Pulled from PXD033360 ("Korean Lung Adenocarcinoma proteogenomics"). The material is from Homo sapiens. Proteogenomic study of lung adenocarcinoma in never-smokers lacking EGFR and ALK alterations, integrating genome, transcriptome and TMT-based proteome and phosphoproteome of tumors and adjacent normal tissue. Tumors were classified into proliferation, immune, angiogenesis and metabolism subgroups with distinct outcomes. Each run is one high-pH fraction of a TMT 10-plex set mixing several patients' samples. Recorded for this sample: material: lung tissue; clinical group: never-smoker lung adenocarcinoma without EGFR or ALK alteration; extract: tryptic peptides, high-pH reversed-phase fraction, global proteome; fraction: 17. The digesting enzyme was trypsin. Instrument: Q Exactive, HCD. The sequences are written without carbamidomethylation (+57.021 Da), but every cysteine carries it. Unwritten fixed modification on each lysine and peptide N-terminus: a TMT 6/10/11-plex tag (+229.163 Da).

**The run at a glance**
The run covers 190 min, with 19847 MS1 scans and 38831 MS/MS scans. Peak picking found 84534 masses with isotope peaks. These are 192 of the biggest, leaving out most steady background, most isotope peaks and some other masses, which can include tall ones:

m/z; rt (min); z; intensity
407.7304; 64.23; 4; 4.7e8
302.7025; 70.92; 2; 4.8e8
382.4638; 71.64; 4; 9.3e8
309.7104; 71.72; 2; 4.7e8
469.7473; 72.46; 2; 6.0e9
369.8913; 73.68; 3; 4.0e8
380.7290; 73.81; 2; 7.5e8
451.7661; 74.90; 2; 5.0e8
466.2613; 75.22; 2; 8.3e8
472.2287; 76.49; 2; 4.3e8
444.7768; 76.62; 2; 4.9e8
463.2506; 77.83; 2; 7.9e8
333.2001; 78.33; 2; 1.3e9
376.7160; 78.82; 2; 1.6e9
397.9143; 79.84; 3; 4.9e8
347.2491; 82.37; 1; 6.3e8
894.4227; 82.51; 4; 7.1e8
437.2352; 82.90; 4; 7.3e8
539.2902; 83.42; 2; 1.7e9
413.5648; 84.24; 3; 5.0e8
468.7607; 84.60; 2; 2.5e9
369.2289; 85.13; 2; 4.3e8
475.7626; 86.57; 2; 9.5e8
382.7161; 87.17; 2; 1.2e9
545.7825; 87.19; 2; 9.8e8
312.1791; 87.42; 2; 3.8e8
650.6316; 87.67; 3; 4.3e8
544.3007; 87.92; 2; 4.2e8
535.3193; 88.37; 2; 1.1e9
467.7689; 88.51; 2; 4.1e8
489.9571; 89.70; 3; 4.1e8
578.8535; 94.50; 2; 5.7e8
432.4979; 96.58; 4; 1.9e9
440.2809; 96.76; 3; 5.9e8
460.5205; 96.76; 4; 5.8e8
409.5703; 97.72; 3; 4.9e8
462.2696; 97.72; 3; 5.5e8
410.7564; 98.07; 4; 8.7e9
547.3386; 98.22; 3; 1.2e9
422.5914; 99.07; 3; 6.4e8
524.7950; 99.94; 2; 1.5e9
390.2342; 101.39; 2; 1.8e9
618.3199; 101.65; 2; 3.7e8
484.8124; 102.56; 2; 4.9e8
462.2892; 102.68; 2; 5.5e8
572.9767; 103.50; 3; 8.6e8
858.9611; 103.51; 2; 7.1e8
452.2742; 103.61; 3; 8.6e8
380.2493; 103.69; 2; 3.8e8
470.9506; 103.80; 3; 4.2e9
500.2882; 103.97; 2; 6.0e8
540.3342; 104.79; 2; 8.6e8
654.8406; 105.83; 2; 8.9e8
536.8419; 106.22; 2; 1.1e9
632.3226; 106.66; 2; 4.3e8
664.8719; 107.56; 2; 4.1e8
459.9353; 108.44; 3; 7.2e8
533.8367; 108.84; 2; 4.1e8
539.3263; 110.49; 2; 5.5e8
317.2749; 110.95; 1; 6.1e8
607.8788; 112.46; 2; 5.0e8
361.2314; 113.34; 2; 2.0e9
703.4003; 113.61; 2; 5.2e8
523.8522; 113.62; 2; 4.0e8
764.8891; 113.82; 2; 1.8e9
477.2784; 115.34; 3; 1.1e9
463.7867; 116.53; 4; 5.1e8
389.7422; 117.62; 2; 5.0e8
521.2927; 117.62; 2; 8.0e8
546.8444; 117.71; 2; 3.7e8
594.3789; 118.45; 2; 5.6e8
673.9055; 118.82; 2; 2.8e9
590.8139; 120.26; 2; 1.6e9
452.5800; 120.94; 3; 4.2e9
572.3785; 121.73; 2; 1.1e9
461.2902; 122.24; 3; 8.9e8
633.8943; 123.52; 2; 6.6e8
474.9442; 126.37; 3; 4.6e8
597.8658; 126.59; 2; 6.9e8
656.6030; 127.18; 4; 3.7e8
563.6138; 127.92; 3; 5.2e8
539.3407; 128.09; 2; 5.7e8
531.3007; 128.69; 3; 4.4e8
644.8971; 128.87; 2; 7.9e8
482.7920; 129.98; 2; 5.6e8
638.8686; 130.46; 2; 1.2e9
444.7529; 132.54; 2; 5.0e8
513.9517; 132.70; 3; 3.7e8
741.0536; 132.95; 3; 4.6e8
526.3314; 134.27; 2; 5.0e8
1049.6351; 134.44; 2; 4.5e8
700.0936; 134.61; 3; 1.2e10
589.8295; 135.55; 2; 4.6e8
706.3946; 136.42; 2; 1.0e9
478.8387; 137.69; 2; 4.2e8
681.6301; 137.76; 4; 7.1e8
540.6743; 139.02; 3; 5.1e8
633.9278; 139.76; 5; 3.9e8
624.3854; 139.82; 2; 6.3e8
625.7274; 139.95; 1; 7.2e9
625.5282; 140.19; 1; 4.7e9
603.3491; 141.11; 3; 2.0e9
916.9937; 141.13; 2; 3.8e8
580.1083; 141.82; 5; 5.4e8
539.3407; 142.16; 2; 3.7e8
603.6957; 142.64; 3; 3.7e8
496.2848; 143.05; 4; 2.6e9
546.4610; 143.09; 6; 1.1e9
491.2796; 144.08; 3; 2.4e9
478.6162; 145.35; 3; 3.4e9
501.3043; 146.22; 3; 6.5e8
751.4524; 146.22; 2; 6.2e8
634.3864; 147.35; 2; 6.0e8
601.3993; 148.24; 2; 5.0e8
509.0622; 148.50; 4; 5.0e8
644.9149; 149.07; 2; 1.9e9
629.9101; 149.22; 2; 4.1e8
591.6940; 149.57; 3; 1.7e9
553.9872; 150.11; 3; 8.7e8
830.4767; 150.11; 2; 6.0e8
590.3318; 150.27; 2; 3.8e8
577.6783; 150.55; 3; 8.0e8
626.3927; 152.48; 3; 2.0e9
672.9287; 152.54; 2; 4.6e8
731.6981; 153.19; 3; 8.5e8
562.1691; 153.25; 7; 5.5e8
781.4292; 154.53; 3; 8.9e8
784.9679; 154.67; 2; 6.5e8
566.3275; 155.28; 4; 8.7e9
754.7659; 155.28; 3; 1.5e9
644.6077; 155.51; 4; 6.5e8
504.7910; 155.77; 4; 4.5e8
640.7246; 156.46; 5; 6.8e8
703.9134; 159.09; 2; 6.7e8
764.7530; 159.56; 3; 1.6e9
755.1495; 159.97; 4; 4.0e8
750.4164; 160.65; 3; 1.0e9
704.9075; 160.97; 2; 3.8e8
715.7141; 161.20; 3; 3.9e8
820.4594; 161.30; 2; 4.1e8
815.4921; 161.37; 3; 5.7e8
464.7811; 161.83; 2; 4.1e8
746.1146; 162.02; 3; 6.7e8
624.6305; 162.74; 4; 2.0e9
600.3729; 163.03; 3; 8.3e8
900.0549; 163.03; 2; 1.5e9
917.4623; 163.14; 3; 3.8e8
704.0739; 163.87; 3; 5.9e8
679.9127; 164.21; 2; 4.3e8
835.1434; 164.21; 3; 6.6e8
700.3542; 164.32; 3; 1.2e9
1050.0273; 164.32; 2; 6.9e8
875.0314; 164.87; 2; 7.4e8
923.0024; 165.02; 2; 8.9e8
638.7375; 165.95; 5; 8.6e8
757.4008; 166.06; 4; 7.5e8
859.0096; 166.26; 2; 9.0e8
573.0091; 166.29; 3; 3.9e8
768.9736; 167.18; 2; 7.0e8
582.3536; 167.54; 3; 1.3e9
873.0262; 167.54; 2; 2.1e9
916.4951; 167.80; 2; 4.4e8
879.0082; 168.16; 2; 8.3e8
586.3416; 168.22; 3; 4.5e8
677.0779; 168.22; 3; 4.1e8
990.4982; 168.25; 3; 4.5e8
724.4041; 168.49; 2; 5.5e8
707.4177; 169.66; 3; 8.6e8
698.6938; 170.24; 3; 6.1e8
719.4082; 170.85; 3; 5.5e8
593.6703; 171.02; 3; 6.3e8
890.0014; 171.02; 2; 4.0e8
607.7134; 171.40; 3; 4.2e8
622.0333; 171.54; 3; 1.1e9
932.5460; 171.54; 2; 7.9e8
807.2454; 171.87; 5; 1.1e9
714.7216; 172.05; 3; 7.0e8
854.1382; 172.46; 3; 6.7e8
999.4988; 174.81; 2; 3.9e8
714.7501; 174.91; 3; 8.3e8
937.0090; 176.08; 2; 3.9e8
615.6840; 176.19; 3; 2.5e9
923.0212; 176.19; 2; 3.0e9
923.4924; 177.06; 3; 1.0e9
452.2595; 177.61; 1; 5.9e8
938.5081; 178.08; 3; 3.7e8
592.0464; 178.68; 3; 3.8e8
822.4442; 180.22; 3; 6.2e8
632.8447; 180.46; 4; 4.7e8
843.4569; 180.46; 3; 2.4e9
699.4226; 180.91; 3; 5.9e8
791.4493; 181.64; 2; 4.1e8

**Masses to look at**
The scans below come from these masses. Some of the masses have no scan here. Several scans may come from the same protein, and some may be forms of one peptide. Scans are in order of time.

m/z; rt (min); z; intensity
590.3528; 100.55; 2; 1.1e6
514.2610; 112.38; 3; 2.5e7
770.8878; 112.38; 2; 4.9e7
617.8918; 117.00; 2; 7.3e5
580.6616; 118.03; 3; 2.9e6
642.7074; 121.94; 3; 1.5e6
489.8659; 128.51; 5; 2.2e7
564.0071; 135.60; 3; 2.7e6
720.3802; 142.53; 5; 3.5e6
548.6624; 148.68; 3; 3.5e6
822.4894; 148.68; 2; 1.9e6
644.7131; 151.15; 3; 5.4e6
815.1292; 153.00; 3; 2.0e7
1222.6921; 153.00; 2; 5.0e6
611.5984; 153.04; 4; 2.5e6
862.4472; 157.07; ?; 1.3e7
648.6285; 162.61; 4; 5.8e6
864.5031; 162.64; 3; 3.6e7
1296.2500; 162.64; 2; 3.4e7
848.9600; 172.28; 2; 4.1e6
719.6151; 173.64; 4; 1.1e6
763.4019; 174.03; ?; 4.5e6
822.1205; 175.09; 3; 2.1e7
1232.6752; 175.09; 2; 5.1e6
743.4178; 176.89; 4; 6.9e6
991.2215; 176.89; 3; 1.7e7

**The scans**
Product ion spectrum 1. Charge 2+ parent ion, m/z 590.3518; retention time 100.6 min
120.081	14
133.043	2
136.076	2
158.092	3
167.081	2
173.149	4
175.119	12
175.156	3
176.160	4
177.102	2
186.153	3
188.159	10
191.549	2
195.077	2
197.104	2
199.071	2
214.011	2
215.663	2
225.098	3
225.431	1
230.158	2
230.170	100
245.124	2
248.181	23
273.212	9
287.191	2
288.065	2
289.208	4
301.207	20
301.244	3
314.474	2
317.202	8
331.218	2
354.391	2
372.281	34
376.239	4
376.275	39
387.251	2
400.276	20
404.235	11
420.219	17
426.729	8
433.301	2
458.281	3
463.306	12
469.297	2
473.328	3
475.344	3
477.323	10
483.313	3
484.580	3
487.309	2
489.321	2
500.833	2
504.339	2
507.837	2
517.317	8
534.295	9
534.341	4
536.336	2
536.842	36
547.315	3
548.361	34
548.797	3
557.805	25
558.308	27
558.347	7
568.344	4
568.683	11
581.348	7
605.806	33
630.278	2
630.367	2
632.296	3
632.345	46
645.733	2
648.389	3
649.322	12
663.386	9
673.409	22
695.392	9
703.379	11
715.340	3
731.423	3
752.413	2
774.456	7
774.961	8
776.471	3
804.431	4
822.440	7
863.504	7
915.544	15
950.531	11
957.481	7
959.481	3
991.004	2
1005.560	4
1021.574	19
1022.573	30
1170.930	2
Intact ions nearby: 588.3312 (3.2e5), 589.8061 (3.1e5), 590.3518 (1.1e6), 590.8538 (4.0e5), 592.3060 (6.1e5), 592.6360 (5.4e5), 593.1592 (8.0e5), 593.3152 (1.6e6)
Interpreted peaks: y1 376.275 | y2 477.323 | y3 548.361 | y4 663.386 | y5 776.471 | y6 863.504 | b1 317.202 | b2 404.235 | b3 517.317 | b4 632.345 | b5 703.379 | b6 804.431 | a1 289.208 | a2 376.239 | a3 489.321 | precursor-18(2+) 581.348 | whole tag 230.170
Putative peptide: SSLDATK [near certain, 99%]

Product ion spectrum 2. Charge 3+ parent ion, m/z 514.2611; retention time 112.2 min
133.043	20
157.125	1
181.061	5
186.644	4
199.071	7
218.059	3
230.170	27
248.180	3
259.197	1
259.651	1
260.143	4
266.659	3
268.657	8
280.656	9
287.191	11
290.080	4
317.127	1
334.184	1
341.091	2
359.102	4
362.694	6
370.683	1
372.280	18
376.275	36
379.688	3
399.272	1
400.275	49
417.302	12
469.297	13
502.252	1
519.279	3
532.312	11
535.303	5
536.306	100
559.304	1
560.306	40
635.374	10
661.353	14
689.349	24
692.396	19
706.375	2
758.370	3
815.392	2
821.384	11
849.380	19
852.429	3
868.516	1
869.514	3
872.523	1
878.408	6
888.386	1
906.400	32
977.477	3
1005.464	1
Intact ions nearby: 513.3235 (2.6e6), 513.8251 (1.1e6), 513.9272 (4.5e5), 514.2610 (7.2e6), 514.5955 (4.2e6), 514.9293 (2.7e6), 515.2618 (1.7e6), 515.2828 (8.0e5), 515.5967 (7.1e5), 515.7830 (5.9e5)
Interpreted peaks: y1 376.275 | y2 536.306 | y2(2+) 268.657 | y3 635.374 | y4 692.396 | y5 852.429 | b1 287.191 | b2 400.275 | b3 560.306 | b4 689.349 | b5 849.380 | b6 906.400 | b7 1005.464 | y2-17 519.279 | y2-17(2+) 260.143 | b6-18 888.386 | a1 259.197 | a2 372.280 | a3 532.312 | a4 661.353 | a5 821.384 | a6 878.408 | a7 977.477 | internal CG 218.059 | internal CE 290.080 | internal CGV 317.127 | immonium C(cam) 133.043 | whole tag 230.170
Putative peptide: GICECGVCK [near certain, 99%]

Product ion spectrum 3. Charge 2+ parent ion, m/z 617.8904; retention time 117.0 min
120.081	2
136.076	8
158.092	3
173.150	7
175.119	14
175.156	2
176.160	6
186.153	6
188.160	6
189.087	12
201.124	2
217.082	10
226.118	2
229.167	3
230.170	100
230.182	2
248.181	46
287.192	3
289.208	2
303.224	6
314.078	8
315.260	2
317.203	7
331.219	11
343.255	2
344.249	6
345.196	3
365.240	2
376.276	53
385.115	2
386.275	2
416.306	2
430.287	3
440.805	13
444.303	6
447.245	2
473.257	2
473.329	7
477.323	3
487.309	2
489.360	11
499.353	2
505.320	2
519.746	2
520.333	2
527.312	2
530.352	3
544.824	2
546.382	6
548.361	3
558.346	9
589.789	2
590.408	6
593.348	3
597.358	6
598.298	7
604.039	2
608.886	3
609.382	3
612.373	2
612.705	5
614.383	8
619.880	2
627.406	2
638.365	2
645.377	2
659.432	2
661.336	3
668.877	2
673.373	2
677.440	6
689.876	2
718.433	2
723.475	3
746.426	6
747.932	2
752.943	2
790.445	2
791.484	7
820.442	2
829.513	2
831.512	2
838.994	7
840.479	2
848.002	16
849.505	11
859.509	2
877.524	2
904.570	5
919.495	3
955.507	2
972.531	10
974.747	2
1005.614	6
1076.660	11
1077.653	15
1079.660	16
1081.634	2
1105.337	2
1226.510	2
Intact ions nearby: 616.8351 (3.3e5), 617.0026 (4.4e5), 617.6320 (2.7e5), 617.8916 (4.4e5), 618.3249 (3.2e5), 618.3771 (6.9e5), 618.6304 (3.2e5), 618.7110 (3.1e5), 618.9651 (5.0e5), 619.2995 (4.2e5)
Interpreted peaks: y1 376.276 | y2 489.360 | y3 590.408 | y4 677.440 | y5 791.484 | y6 904.570 | b1 331.219 | b2 444.303 | b3 558.346 | b4 645.377 | b5 746.426 | b6 859.509 | y4-18 659.432 | a1 303.224 | a2 416.306 | a3 530.352 | a5 718.433 | a6 831.512 | precursor-18(2+) 608.886 | precursor-17(2+) 609.382 | whole tag 230.170
Putative peptide: TLNSTLK [near certain, 99%]

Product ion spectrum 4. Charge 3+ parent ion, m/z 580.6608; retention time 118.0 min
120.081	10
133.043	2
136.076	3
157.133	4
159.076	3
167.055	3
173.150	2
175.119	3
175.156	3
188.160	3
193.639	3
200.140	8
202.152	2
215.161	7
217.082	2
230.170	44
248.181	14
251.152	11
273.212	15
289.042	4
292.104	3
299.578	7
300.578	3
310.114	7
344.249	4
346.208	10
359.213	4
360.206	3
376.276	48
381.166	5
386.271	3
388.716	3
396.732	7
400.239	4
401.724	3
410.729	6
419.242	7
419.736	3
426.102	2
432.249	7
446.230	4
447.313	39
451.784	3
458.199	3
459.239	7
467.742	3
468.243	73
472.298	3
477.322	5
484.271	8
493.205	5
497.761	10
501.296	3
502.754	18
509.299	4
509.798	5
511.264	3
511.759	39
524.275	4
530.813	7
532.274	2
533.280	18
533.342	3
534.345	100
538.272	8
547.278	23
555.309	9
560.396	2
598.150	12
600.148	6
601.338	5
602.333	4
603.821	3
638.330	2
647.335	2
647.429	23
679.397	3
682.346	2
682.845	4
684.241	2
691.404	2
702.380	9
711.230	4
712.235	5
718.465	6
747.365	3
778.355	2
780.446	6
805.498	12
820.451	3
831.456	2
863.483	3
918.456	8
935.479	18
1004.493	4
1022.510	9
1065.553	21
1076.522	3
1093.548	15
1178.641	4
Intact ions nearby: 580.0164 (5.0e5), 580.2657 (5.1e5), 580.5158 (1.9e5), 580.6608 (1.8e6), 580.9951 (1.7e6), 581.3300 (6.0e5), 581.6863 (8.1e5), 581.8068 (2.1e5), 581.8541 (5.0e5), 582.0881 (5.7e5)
Interpreted peaks: y1 376.276 | y2 447.313 | y3 534.345 | y4 647.429 | y5 718.465 | y6 805.498 | b1 386.271 | b1(2+) 193.639 | b2 501.296 | b2(2+) 251.152 | b4(2+) 360.206 | b5 820.451 | b5(2+) 410.729 | b6 935.479 | b6(2+) 468.243 | b7 1022.510 | b7(2+) 511.759 | b8 1093.548 | b8(2+) 547.278 | b9(2+) 603.821 | b10(2+) 647.335 | b2-17 484.271 | b3-17 555.309 | b4-17 702.380 | b5-18(2+) 401.724 | b6-17 918.456 | b6-18(2+) 459.239 | b7-18 1004.493 | b7-18(2+) 502.754 | b8-17 1076.522 | b8-18(2+) 538.272 | b10-18(2+) 638.330 | a8 1065.553 | internal SA 159.076 | internal TD 217.082 | immonium F 120.081 | whole tag 230.170
Putative peptide: RDAFTDSAISAK [near certain, 99%]

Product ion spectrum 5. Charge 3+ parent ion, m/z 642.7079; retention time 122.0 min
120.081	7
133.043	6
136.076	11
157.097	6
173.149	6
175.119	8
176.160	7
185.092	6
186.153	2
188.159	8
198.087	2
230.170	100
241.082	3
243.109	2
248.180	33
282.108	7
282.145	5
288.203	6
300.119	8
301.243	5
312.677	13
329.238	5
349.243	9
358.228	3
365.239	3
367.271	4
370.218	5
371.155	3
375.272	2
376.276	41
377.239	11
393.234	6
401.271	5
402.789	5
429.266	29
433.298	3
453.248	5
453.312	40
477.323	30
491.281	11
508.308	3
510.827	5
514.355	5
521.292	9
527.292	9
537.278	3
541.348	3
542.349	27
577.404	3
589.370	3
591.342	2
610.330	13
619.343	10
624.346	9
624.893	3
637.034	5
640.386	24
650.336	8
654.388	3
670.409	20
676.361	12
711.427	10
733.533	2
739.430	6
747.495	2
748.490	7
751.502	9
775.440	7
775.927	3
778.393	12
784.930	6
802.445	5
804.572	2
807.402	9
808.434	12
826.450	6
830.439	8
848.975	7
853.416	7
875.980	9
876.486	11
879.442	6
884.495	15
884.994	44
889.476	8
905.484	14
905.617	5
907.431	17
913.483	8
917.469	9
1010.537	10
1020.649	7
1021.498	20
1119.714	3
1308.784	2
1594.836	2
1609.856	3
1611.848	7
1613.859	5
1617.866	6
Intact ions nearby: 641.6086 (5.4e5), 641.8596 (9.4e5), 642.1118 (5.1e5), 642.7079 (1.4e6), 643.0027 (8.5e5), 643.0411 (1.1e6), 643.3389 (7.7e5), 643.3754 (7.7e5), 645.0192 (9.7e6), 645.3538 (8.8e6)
Interpreted peaks: y1 376.276 | y2 733.533 | y2(2+) 367.271 | y3 804.572 | y3(2+) 402.789 | y4 905.617 | y4(2+) 453.312 | y5 1020.649 | y5(2+) 510.827 | y6 1119.714 | y8(2+) 654.388 | y10(2+) 775.440 | b1 377.239 | b2 491.281 | b3 619.343 | b4 676.361 | b5 807.402 | b7 1021.498 | b10(2+) 775.927 | a1 349.243 | a3 591.342 | precursor-17(3+) 637.034 | immonium F 120.081 | whole tag 230.170
Putative peptide: FNQGMVDTAKK [near certain, 99%]

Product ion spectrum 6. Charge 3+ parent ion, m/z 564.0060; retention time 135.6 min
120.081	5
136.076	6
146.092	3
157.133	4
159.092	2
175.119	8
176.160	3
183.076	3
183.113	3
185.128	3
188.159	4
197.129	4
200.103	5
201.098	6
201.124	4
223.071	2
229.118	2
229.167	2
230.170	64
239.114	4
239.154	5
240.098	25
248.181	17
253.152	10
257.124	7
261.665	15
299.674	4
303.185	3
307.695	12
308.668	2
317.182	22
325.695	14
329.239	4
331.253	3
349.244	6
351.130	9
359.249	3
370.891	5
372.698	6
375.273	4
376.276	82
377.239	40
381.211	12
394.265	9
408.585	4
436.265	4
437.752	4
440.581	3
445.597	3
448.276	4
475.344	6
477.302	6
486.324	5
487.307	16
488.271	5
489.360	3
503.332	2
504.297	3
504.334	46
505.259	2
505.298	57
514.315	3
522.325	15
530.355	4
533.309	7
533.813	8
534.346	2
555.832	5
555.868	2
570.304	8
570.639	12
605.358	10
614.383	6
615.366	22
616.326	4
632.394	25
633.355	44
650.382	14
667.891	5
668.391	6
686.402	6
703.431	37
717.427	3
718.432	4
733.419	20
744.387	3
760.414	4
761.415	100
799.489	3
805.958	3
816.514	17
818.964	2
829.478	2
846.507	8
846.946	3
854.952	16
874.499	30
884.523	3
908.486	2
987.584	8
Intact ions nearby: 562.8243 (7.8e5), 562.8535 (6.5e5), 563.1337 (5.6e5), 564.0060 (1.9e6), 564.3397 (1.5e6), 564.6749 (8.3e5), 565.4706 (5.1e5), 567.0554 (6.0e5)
Interpreted peaks: y1 376.276 | y2 504.334 | y3 632.394 | y4 703.431 | y5 816.514 | b1 377.239 | b2 505.298 | b3 633.355 | b4 761.415 | b5 874.499 | b6 987.584 | y1-17 359.249 | y2-18 486.324 | y2-17 487.307 | y3-18 614.383 | y3-17 615.366 | y4-17 686.402 | y5-17 799.489 | b2-17 488.271 | b3-17 616.326 | b4-17 744.387 | a1 349.244 | a2 477.302 | a3 605.358 | a4 733.419 | a5 846.507 | internal LA-28 157.133 | internal LA 185.128 | internal AQ 200.103 | internal QQ 257.124 | immonium F 120.081 | whole tag 230.170
Putative peptide: FQQQILAQQK [near certain, 99%]

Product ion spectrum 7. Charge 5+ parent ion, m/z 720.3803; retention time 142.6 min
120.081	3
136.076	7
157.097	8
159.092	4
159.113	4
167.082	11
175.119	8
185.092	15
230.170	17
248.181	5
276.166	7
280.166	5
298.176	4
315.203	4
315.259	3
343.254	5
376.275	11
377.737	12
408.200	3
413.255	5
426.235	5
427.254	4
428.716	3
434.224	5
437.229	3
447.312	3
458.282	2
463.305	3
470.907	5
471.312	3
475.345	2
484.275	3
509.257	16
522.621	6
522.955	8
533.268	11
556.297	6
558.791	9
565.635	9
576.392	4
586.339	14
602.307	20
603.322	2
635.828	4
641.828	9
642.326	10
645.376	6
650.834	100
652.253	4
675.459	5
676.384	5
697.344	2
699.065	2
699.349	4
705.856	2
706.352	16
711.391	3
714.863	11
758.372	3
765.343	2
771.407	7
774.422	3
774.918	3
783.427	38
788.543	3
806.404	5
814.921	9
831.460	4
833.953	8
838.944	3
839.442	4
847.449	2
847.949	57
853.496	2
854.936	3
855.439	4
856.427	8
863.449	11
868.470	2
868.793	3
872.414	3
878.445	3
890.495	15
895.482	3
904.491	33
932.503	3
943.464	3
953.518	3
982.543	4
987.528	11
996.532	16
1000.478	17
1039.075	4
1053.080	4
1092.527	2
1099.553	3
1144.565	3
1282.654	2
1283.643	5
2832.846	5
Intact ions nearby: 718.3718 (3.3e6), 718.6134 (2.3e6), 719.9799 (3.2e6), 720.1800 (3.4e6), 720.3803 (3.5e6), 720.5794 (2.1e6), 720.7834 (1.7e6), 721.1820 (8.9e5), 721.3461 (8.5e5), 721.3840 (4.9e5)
Interpreted peaks: y1 175.119 | y5 533.268 | y8(2+) 437.229 | y10(2+) 509.257 | y11(2+) 558.791 | y12(2+) 602.307 | y13(2+) 650.834 | y13(3+) 434.224 | y14(2+) 714.863 | y15(2+) 771.407 | y16(2+) 814.921 | y17(2+) 863.449 | b1 343.254 | b2 471.312 | b3 586.339 | y8-18 855.439 | y8-17 856.427 | y8-17(2+) 428.716 | y9-17 943.464 | y10-17 1000.478 | y11-17 1099.553 | y13-18 1282.654 | y13-18(2+) 641.828 | y13-17(2+) 642.326 | y14-18(2+) 705.856 | y14-17(2+) 706.352 | y16-17(2+) 806.404 | y17-17(2+) 854.936 | b6-64 853.496 | a1 315.259 | internal VG 157.097 | internal PS-18 167.082 | internal PS 185.092 | internal LPS-18 280.166 | internal LPS 298.176 | internal PSLQ 426.235 | whole tag 230.170
Putative peptide: LQDM[Oxidation]LANLRDVDELPSLQPSVGSPSRPSSSR at M+1 [very likely, 95%]

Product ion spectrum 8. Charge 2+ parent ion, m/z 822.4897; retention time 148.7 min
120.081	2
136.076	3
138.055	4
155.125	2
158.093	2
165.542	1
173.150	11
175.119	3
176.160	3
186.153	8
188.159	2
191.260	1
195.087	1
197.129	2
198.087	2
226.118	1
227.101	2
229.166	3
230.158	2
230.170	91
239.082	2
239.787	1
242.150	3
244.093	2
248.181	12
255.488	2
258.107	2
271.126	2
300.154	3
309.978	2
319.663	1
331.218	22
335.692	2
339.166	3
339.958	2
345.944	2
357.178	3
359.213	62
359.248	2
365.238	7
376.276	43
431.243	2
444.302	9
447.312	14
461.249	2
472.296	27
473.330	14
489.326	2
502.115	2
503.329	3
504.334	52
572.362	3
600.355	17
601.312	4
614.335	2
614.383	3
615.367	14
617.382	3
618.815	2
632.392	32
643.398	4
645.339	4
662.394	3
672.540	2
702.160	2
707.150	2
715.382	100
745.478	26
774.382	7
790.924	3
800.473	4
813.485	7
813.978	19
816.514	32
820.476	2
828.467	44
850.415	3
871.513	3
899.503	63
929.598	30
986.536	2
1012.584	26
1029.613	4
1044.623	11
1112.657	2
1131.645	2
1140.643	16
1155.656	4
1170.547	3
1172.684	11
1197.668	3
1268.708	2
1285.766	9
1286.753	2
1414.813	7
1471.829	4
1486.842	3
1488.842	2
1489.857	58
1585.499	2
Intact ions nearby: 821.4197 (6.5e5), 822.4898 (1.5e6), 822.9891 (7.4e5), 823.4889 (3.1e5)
Interpreted peaks: y1 376.276 | y2 447.312 | y3 504.334 | y4 632.392 | y5 745.478 | y6 816.514 | y7 929.598 | y8 1044.623 | y9 1172.684 | y10 1285.766 | b1 359.213 | b2 472.296 | b3 600.355 | b4 715.382 | b5 828.467 | b6 899.503 | b7 1012.584 | b8 1140.643 | b9 1197.668 | b10 1268.708 | y1-17 359.248 | y4-18 614.383 | y4-17 615.367 | y9-17 1155.656 | a1 331.218 | a2 444.302 | a3 572.362 | a5 800.473 | a6 871.513 | a8 1112.657 | precursor-18(2+) 813.485 | precursor-17(2+) 813.978 | internal LQ 242.150 | internal QD 244.093 | internal DLA 300.154 | internal LQD 357.178 | whole tag 230.170
Putative peptide: ELQDLALQGAK [near certain, 99%]

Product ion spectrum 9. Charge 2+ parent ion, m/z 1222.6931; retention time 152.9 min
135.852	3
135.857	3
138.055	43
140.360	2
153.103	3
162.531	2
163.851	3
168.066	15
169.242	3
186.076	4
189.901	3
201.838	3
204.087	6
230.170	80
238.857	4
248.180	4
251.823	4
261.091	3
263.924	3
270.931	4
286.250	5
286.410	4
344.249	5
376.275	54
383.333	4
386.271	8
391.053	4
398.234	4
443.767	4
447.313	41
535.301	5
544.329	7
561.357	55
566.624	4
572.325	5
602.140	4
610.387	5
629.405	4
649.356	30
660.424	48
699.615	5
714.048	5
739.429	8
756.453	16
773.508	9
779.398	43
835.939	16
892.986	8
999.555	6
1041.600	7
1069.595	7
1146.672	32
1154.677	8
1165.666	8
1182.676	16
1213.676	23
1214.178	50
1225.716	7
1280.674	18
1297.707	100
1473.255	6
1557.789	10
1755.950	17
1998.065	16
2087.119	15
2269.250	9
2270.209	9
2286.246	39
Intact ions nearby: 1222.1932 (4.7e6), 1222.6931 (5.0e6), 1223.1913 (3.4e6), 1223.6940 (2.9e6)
Interpreted peaks: y1 376.275 | y2 447.313 | y3 561.357 | y4 660.424 | y5 773.508 | y8 1146.672 | b1 386.271 | b4 756.453 | b7 1069.595 | b8 1182.676 | b9 1297.707 | b9(2+) 649.356 | b11 1557.789 | b11(2+) 779.398 | b12(2+) 835.939 | y3-17 544.329 | b3-17 610.387 | b4-17 739.429 | b9-17 1280.674 | a7 1041.600 | a8 1154.677 | precursor-17(2+) 1213.676 | internal ME 261.091 | whole tag 230.170 | precursor-17(2+) M+1 1214.178
Putative peptide: RLQEQNAIDMEIIVNAK at M+1 [near certain, 99%]

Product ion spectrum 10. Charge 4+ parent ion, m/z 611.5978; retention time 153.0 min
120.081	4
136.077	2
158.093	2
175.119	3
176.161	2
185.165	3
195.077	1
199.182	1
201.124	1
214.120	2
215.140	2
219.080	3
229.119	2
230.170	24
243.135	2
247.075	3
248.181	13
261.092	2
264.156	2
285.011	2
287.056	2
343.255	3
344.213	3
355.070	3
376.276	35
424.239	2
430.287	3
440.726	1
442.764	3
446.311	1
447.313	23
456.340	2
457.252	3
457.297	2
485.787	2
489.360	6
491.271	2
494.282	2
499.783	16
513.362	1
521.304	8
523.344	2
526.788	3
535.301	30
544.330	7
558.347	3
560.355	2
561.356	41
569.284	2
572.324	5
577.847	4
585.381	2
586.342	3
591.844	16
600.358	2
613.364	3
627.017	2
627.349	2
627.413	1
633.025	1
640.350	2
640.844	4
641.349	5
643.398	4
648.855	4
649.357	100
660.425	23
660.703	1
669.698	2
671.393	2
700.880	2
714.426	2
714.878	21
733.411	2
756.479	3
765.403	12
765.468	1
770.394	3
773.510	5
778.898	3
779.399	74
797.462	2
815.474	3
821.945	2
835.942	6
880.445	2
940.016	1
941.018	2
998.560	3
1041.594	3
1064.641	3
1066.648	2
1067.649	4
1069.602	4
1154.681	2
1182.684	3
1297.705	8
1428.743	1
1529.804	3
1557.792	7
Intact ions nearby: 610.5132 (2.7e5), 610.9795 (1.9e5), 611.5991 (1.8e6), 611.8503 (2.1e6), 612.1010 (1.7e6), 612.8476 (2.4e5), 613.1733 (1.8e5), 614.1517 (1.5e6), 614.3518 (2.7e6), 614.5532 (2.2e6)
Interpreted peaks: y1 376.276 | y2 447.313 | y3 561.356 | y4 660.425 | y5 773.510 | b3 627.413 | b5(2+) 442.764 | b6 998.560 | b6(2+) 499.783 | b7 1069.602 | b7(2+) 535.301 | b8 1182.684 | b8(2+) 591.844 | b9 1297.705 | b9(2+) 649.357 | b10 1428.743 | b10(2+) 714.878 | b11 1557.792 | b11(2+) 779.399 | b12(2+) 835.942 | y2-17 430.287 | y3-17 544.330 | y4-17 643.398 | y5-17 756.479 | b6-17(2+) 491.271 | b7-17(2+) 526.788 | b9-18(2+) 640.350 | b9-17(2+) 640.844 | b11-18(2+) 770.394 | a8 1154.681 | a11 1529.804 | internal ID-28 201.124 | internal VN 214.120 | internal EI-28 215.140 | internal DM-28 219.080 | internal ID 229.119 | internal EI 243.135 | internal DM 247.075 | internal ME 261.092 | whole tag 230.170 | b9-17(2+) M+1 641.349
Putative peptide: RLQEQNAIDMEIIVNAK [near certain, 99%]

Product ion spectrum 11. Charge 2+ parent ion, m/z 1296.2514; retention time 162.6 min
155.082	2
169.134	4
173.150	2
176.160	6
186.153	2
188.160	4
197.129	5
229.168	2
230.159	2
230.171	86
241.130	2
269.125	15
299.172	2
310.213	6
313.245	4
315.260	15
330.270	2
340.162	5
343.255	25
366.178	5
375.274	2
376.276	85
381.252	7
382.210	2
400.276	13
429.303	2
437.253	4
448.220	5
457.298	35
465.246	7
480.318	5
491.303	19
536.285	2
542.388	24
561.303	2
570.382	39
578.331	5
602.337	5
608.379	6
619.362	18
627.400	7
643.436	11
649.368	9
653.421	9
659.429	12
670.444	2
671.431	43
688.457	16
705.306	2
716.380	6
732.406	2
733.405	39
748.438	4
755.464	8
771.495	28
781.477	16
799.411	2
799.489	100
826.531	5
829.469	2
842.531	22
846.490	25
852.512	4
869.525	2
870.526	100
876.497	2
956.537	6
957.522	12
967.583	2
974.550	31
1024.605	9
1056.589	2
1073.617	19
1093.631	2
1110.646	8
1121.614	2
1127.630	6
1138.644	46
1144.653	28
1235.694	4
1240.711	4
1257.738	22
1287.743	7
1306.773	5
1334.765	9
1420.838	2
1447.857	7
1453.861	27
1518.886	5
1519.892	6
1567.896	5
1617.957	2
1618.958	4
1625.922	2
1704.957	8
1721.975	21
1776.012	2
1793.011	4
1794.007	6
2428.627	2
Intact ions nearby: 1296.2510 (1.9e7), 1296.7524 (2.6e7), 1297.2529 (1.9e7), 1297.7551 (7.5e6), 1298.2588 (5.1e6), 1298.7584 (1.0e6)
Interpreted peaks: y1 376.276 | y2 491.303 | y3 619.362 | y4 733.405 | y5 846.490 | y6 974.550 | y7 1073.617 | y8 1144.653 | y9 1257.738 | y11 1453.861 | y12 1567.896 | y14 1721.975 | y15 1793.011 | b1 343.255 | b2 400.276 | b3 457.298 | b4 570.382 | b5 671.431 | b6 799.489 | b7 870.526 | b8 967.583 | b9 1024.605 | b10 1138.644 | b11 1235.694 | b12 1334.765 | b13 1447.857 | b14 1518.886 | b15 1617.957 | y3-17 602.337 | y4-17 716.380 | y5-17 829.469 | y6-18 956.537 | y6-17 957.522 | y7-17 1056.589 | y8-17 1127.630 | y9-17 1240.711 | y14-17 1704.957 | b5-18 653.421 | b6-18 781.477 | b7-18 852.512 | b10-17 1121.614 | a1 315.260 | a3 429.303 | a4 542.388 | a5 643.436 | a6 771.495 | a7 842.531 | a10 1110.646 | a12 1306.773 | precursor-17(2+) 1287.743 | internal PG 155.082 | internal PV-28 169.134 | internal PV 197.129 | internal PGN 269.125 | internal AVQ 299.172 | internal PVL 310.213 | internal APGN 340.162 | internal PGNP 366.178 | internal PVLA 381.252 | internal PGNPV 465.246 | internal PVLAV 480.318 | internal PGNPVL 578.331 | internal PVLAVQ 608.379 | whole tag 230.171 | b14 M+1 1519.892 | b15 M+1 1618.958 | y15 M+1 1794.007
Putative peptide: LGGLTQAPGNPVLAVQINQDK [near certain, 99%]

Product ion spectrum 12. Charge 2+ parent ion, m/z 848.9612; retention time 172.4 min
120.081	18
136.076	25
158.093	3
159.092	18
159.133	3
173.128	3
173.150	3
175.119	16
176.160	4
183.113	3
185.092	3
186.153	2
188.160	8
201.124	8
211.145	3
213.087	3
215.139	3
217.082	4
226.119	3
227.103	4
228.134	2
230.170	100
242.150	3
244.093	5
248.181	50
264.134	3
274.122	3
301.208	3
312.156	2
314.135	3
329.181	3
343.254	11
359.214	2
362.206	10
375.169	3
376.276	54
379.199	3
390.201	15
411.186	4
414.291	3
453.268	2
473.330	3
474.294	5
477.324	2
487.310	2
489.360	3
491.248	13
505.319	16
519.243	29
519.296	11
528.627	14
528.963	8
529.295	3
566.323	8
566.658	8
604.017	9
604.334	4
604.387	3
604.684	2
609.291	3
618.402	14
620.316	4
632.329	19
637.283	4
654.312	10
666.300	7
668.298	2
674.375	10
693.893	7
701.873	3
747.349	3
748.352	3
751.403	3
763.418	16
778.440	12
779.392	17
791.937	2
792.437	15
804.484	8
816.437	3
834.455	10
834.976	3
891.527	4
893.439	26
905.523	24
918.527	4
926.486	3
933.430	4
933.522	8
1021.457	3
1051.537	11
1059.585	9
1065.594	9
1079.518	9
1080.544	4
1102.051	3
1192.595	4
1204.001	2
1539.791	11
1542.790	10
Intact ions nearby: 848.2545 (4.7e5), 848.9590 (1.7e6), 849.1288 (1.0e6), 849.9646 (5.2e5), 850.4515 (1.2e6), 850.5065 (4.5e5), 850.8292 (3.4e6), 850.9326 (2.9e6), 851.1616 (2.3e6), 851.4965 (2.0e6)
Interpreted peaks: y1 376.276 | y2 505.319 | y3 618.402 | y4 804.484 | y5 918.527 | y6 1065.594 | b1 390.201 | b2 519.243 | b3 632.329 | b4 779.392 | b5 893.439 | b6 1079.518 | b7 1192.595 | y2-18 487.310 | a1 362.206 | a2 491.248 | a3 604.334 | a4 751.403 | immonium F 120.081 | immonium W 159.092 | whole tag 230.170
Putative peptide: CELFNWLEK [near certain, 99%]

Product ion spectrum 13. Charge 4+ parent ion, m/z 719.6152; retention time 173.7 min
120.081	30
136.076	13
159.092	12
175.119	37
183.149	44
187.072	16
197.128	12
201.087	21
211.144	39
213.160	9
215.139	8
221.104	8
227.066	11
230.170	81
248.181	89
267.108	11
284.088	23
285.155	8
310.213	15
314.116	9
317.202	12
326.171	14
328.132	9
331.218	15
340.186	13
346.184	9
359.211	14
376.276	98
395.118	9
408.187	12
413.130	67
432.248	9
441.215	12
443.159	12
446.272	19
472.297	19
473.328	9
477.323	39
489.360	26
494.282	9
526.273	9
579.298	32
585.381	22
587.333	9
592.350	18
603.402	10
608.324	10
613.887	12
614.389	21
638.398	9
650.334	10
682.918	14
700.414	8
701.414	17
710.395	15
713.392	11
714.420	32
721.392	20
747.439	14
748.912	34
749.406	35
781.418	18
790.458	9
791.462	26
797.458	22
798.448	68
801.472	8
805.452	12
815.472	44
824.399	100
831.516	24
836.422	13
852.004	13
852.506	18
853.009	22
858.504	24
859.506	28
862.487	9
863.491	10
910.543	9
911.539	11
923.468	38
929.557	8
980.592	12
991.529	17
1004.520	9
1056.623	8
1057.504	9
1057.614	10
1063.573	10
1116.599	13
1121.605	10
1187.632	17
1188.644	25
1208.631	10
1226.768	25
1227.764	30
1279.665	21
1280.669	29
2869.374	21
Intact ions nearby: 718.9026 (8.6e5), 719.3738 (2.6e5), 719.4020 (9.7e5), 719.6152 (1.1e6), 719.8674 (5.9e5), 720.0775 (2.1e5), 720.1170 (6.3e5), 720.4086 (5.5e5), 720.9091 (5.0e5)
Interpreted peaks: y1 376.276 | y2 477.323 | y3 592.350 | y4 721.392 | y5 836.422 | b1 331.218 | b2 494.282 | b3 608.324 | b5 824.399 | b6 923.468 | immonium F 120.081 | immonium Y 136.076 | whole tag 230.170
Putative peptide: TYNTDVPLVLMNSFNTDEDTK [near certain, 99%]
Looks chimeric with: SFDAVLEALSR, 2+, precursor 718.90. Ions: y1 175.119 | y4 446.272 | b3 579.298 | b4 650.334 | b5 749.406 | y8 858.504 | b6 862.487 | b7 991.529

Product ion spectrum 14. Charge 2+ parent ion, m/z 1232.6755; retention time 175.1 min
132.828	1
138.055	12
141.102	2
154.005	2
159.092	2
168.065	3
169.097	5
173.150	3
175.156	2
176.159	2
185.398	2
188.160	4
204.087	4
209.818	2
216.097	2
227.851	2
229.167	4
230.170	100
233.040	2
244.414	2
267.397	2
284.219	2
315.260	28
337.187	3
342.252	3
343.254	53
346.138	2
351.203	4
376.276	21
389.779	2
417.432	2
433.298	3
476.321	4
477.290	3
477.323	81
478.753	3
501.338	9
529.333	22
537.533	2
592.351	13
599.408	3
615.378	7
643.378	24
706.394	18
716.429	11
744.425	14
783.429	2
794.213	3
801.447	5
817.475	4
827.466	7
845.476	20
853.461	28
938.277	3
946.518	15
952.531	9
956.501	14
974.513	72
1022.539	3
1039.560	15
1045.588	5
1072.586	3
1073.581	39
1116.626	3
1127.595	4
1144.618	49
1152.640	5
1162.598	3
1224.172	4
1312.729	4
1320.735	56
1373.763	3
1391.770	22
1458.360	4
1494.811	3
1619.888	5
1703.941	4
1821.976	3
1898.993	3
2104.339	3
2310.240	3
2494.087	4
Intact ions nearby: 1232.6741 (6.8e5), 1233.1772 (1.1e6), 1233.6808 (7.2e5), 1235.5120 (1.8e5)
Interpreted peaks: y1 376.276 | y2 477.323 | y3 592.351 | y4 706.394 | y5 853.461 | y6 952.531 | y7 1039.560 | y8 1152.640 | y10 1320.735 | y11 1391.770 | y13 1619.888 | y15 1821.976 | b1 343.254 | b2 529.333 | b3 643.378 | b4 744.425 | b5 845.476 | b6 974.513 | b7 1073.581 | b8 1144.618 | y7-17 1022.539 | y11-18 1373.763 | y13-18(2+) 801.447 | b5-18 827.466 | b6-18 956.501 | b8-17 1127.595 | b12-18 1494.811 | a1 315.260 | a2 501.338 | a3 615.378 | a4 716.429 | a5 817.475 | a6 946.518 | a7 1045.588 | a8 1116.626 | precursor-17(2+) 1224.172 | internal AP-28 141.102 | internal AP 169.097 | internal NT 216.097 | immonium W 159.092 | whole tag 230.170
Putative peptide: LWNTTEVAPALSVFNDTK [near certain, 99%]

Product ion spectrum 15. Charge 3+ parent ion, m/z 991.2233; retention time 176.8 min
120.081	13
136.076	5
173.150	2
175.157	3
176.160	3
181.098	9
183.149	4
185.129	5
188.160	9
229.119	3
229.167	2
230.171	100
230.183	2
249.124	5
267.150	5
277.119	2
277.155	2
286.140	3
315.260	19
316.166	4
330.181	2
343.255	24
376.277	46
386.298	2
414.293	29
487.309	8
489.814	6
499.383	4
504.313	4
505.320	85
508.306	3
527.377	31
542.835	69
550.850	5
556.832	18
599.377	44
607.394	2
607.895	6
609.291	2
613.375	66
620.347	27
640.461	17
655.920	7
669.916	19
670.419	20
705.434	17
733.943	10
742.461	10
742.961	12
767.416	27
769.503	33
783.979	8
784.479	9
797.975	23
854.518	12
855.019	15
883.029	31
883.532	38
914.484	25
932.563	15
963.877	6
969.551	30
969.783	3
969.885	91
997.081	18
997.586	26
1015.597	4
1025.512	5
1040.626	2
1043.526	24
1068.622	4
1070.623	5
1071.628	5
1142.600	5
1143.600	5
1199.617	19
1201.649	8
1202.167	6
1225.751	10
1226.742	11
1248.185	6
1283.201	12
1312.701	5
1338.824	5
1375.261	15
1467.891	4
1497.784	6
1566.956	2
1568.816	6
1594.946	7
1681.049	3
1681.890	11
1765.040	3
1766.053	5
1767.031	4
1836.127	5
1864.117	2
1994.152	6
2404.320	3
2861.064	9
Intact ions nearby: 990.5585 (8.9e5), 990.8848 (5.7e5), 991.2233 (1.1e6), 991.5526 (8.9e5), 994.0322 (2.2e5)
Interpreted peaks: y1 376.277 | y2 505.320 | y3 620.347 | y4 767.416 | y5 914.484 | y6 1043.526 | y7 1142.600 | y8 1199.617 | y9 1312.701 | y11 1497.784 | y12 1568.816 | y13 1681.890 | b1 343.255 | b2 414.293 | b3 527.377 | b4 640.461 | b5 769.503 | b6 932.563 | y2-18 487.309 | y6-18 1025.512 | b10-64 1338.824 | b13-64 1594.946 | b15-64 1765.040 | b16-64 1864.117 | a1 315.260 | a2 386.298 | a3 499.383 | precursor-64(3+) 969.551 | internal GVE 286.140 | immonium F 120.081 | immonium Y 136.076 | whole tag 230.171 | precursor-64(3+) M+1 969.885 | y7 M+1 1143.600 | b15-64 M+1 1766.053
Putative peptide: LAIIEYM[Oxidation]PLLAGQLGVEFFDEK at M+1 [likely, 80%]; else LAIIEYMP[Oxidation]LLAGQLGVEFFDEK at M+1 [long shot, 10%]

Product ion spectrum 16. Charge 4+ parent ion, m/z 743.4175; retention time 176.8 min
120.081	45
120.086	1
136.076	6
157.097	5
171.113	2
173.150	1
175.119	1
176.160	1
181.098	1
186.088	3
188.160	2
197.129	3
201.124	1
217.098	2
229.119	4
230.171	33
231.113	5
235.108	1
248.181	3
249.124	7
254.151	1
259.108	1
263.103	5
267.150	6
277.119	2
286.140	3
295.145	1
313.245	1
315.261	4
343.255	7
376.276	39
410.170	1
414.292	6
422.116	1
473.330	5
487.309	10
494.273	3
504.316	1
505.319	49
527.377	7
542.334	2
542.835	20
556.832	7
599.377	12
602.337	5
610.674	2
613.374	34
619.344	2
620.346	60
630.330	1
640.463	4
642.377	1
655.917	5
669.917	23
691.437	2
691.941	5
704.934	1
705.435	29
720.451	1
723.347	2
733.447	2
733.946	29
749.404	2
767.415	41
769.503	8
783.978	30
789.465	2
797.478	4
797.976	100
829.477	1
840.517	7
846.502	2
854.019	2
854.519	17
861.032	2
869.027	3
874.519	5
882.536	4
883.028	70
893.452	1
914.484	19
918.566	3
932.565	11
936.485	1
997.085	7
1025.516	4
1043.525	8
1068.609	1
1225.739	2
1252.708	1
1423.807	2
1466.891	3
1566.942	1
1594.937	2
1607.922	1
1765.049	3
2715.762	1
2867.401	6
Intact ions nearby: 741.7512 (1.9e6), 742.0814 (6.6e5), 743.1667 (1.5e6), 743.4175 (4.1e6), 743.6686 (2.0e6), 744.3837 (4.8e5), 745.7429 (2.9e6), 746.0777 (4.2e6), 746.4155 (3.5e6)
Interpreted peaks: y1 376.276 | y2 505.319 | y3 620.346 | y4 767.415 | y5 914.484 | y6 1043.525 | b1 343.255 | b2 414.292 | b3 527.377 | b4 640.463 | b5 769.503 | b6 932.565 | y2-18 487.309 | y3-18 602.337 | y4-18 749.404 | y6-18 1025.516 | b9-64 1225.739 | b12-64 1466.891 | b13-64 1594.937 | b15-64 1765.049 | a1 315.261 | internal GVE 286.140 | internal FFD 410.170 | immonium F 120.081 | immonium Y 136.076 | whole tag 230.171
Putative peptide: LAIIEYM[Oxidation]PLLAGQLGVEFFDEK [very likely, 90%]

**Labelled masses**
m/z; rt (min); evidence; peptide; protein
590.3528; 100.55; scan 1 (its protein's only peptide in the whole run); SSLDATK; CARD11 (rests on one peptide)
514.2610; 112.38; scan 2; GICECGVCK; ITGB1
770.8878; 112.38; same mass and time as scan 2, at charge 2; GICECGVCK; ITGB1
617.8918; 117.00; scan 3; TLNSTLK; AASDH (or a close relative)
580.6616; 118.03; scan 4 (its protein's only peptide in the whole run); RDAFTDSAISAK; ATXN2 (rests on one peptide)
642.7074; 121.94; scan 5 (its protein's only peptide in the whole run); FNQGMVDTAKK; CRELD2 (rests on one peptide)
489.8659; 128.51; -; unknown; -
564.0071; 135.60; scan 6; FQQQILAQQK; TAOK3
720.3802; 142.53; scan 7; LQDM[Oxidation]LANLRDVDELPSLQPSVGSPSRPSSSR at M+1; STRN
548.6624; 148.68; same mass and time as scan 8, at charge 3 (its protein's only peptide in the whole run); ELQDLALQGAK; CHGA (rests on one peptide)
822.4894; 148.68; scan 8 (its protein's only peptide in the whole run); ELQDLALQGAK; CHGA (rests on one peptide)
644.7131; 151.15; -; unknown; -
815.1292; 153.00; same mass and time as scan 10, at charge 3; RLQEQNAIDMEIIVNAK; UGP2
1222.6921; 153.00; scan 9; RLQEQNAIDMEIIVNAK at M+1; UGP2
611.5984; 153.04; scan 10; RLQEQNAIDMEIIVNAK; UGP2
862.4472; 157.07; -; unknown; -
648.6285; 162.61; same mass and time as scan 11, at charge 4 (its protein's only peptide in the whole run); LGGLTQAPGNPVLAVQINQDK; U2AF2 (rests on one peptide)
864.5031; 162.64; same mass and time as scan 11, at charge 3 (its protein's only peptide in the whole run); LGGLTQAPGNPVLAVQINQDK; U2AF2 (rests on one peptide)
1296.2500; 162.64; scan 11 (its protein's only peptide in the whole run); LGGLTQAPGNPVLAVQINQDK; U2AF2 (rests on one peptide)
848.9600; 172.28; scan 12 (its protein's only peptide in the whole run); CELFNWLEK; XPNPEP1 (rests on one peptide)
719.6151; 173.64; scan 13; TYNTDVPLVLMNSFNTDEDTK; UGP2
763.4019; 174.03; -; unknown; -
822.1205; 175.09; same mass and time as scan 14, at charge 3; LWNTTEVAPALSVFNDTK; STRN
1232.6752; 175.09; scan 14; LWNTTEVAPALSVFNDTK; STRN
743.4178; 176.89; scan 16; LAIIEYM[Oxidation]PLLAGQLGVEFFDEK; PPP2R1A (or a close relative)
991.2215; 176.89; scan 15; LAIIEYM[Oxidation]PLLAGQLGVEFFDEK at M+1 (site uncertain); PPP2R1A (or a close relative)

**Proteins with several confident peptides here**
- Scans 7 and 14: 2 peptides of Striatin (STRN, O43815). These scans cover residues 354-384 and 595-612 of its 780 residues.
- Scans 9, 10 and 13: 2 peptides of UTP--glucose-1-phosphate uridylyltransferase (UGP2, Q16851). These scans cover residues 152-172 and 341-357 of its 508 residues.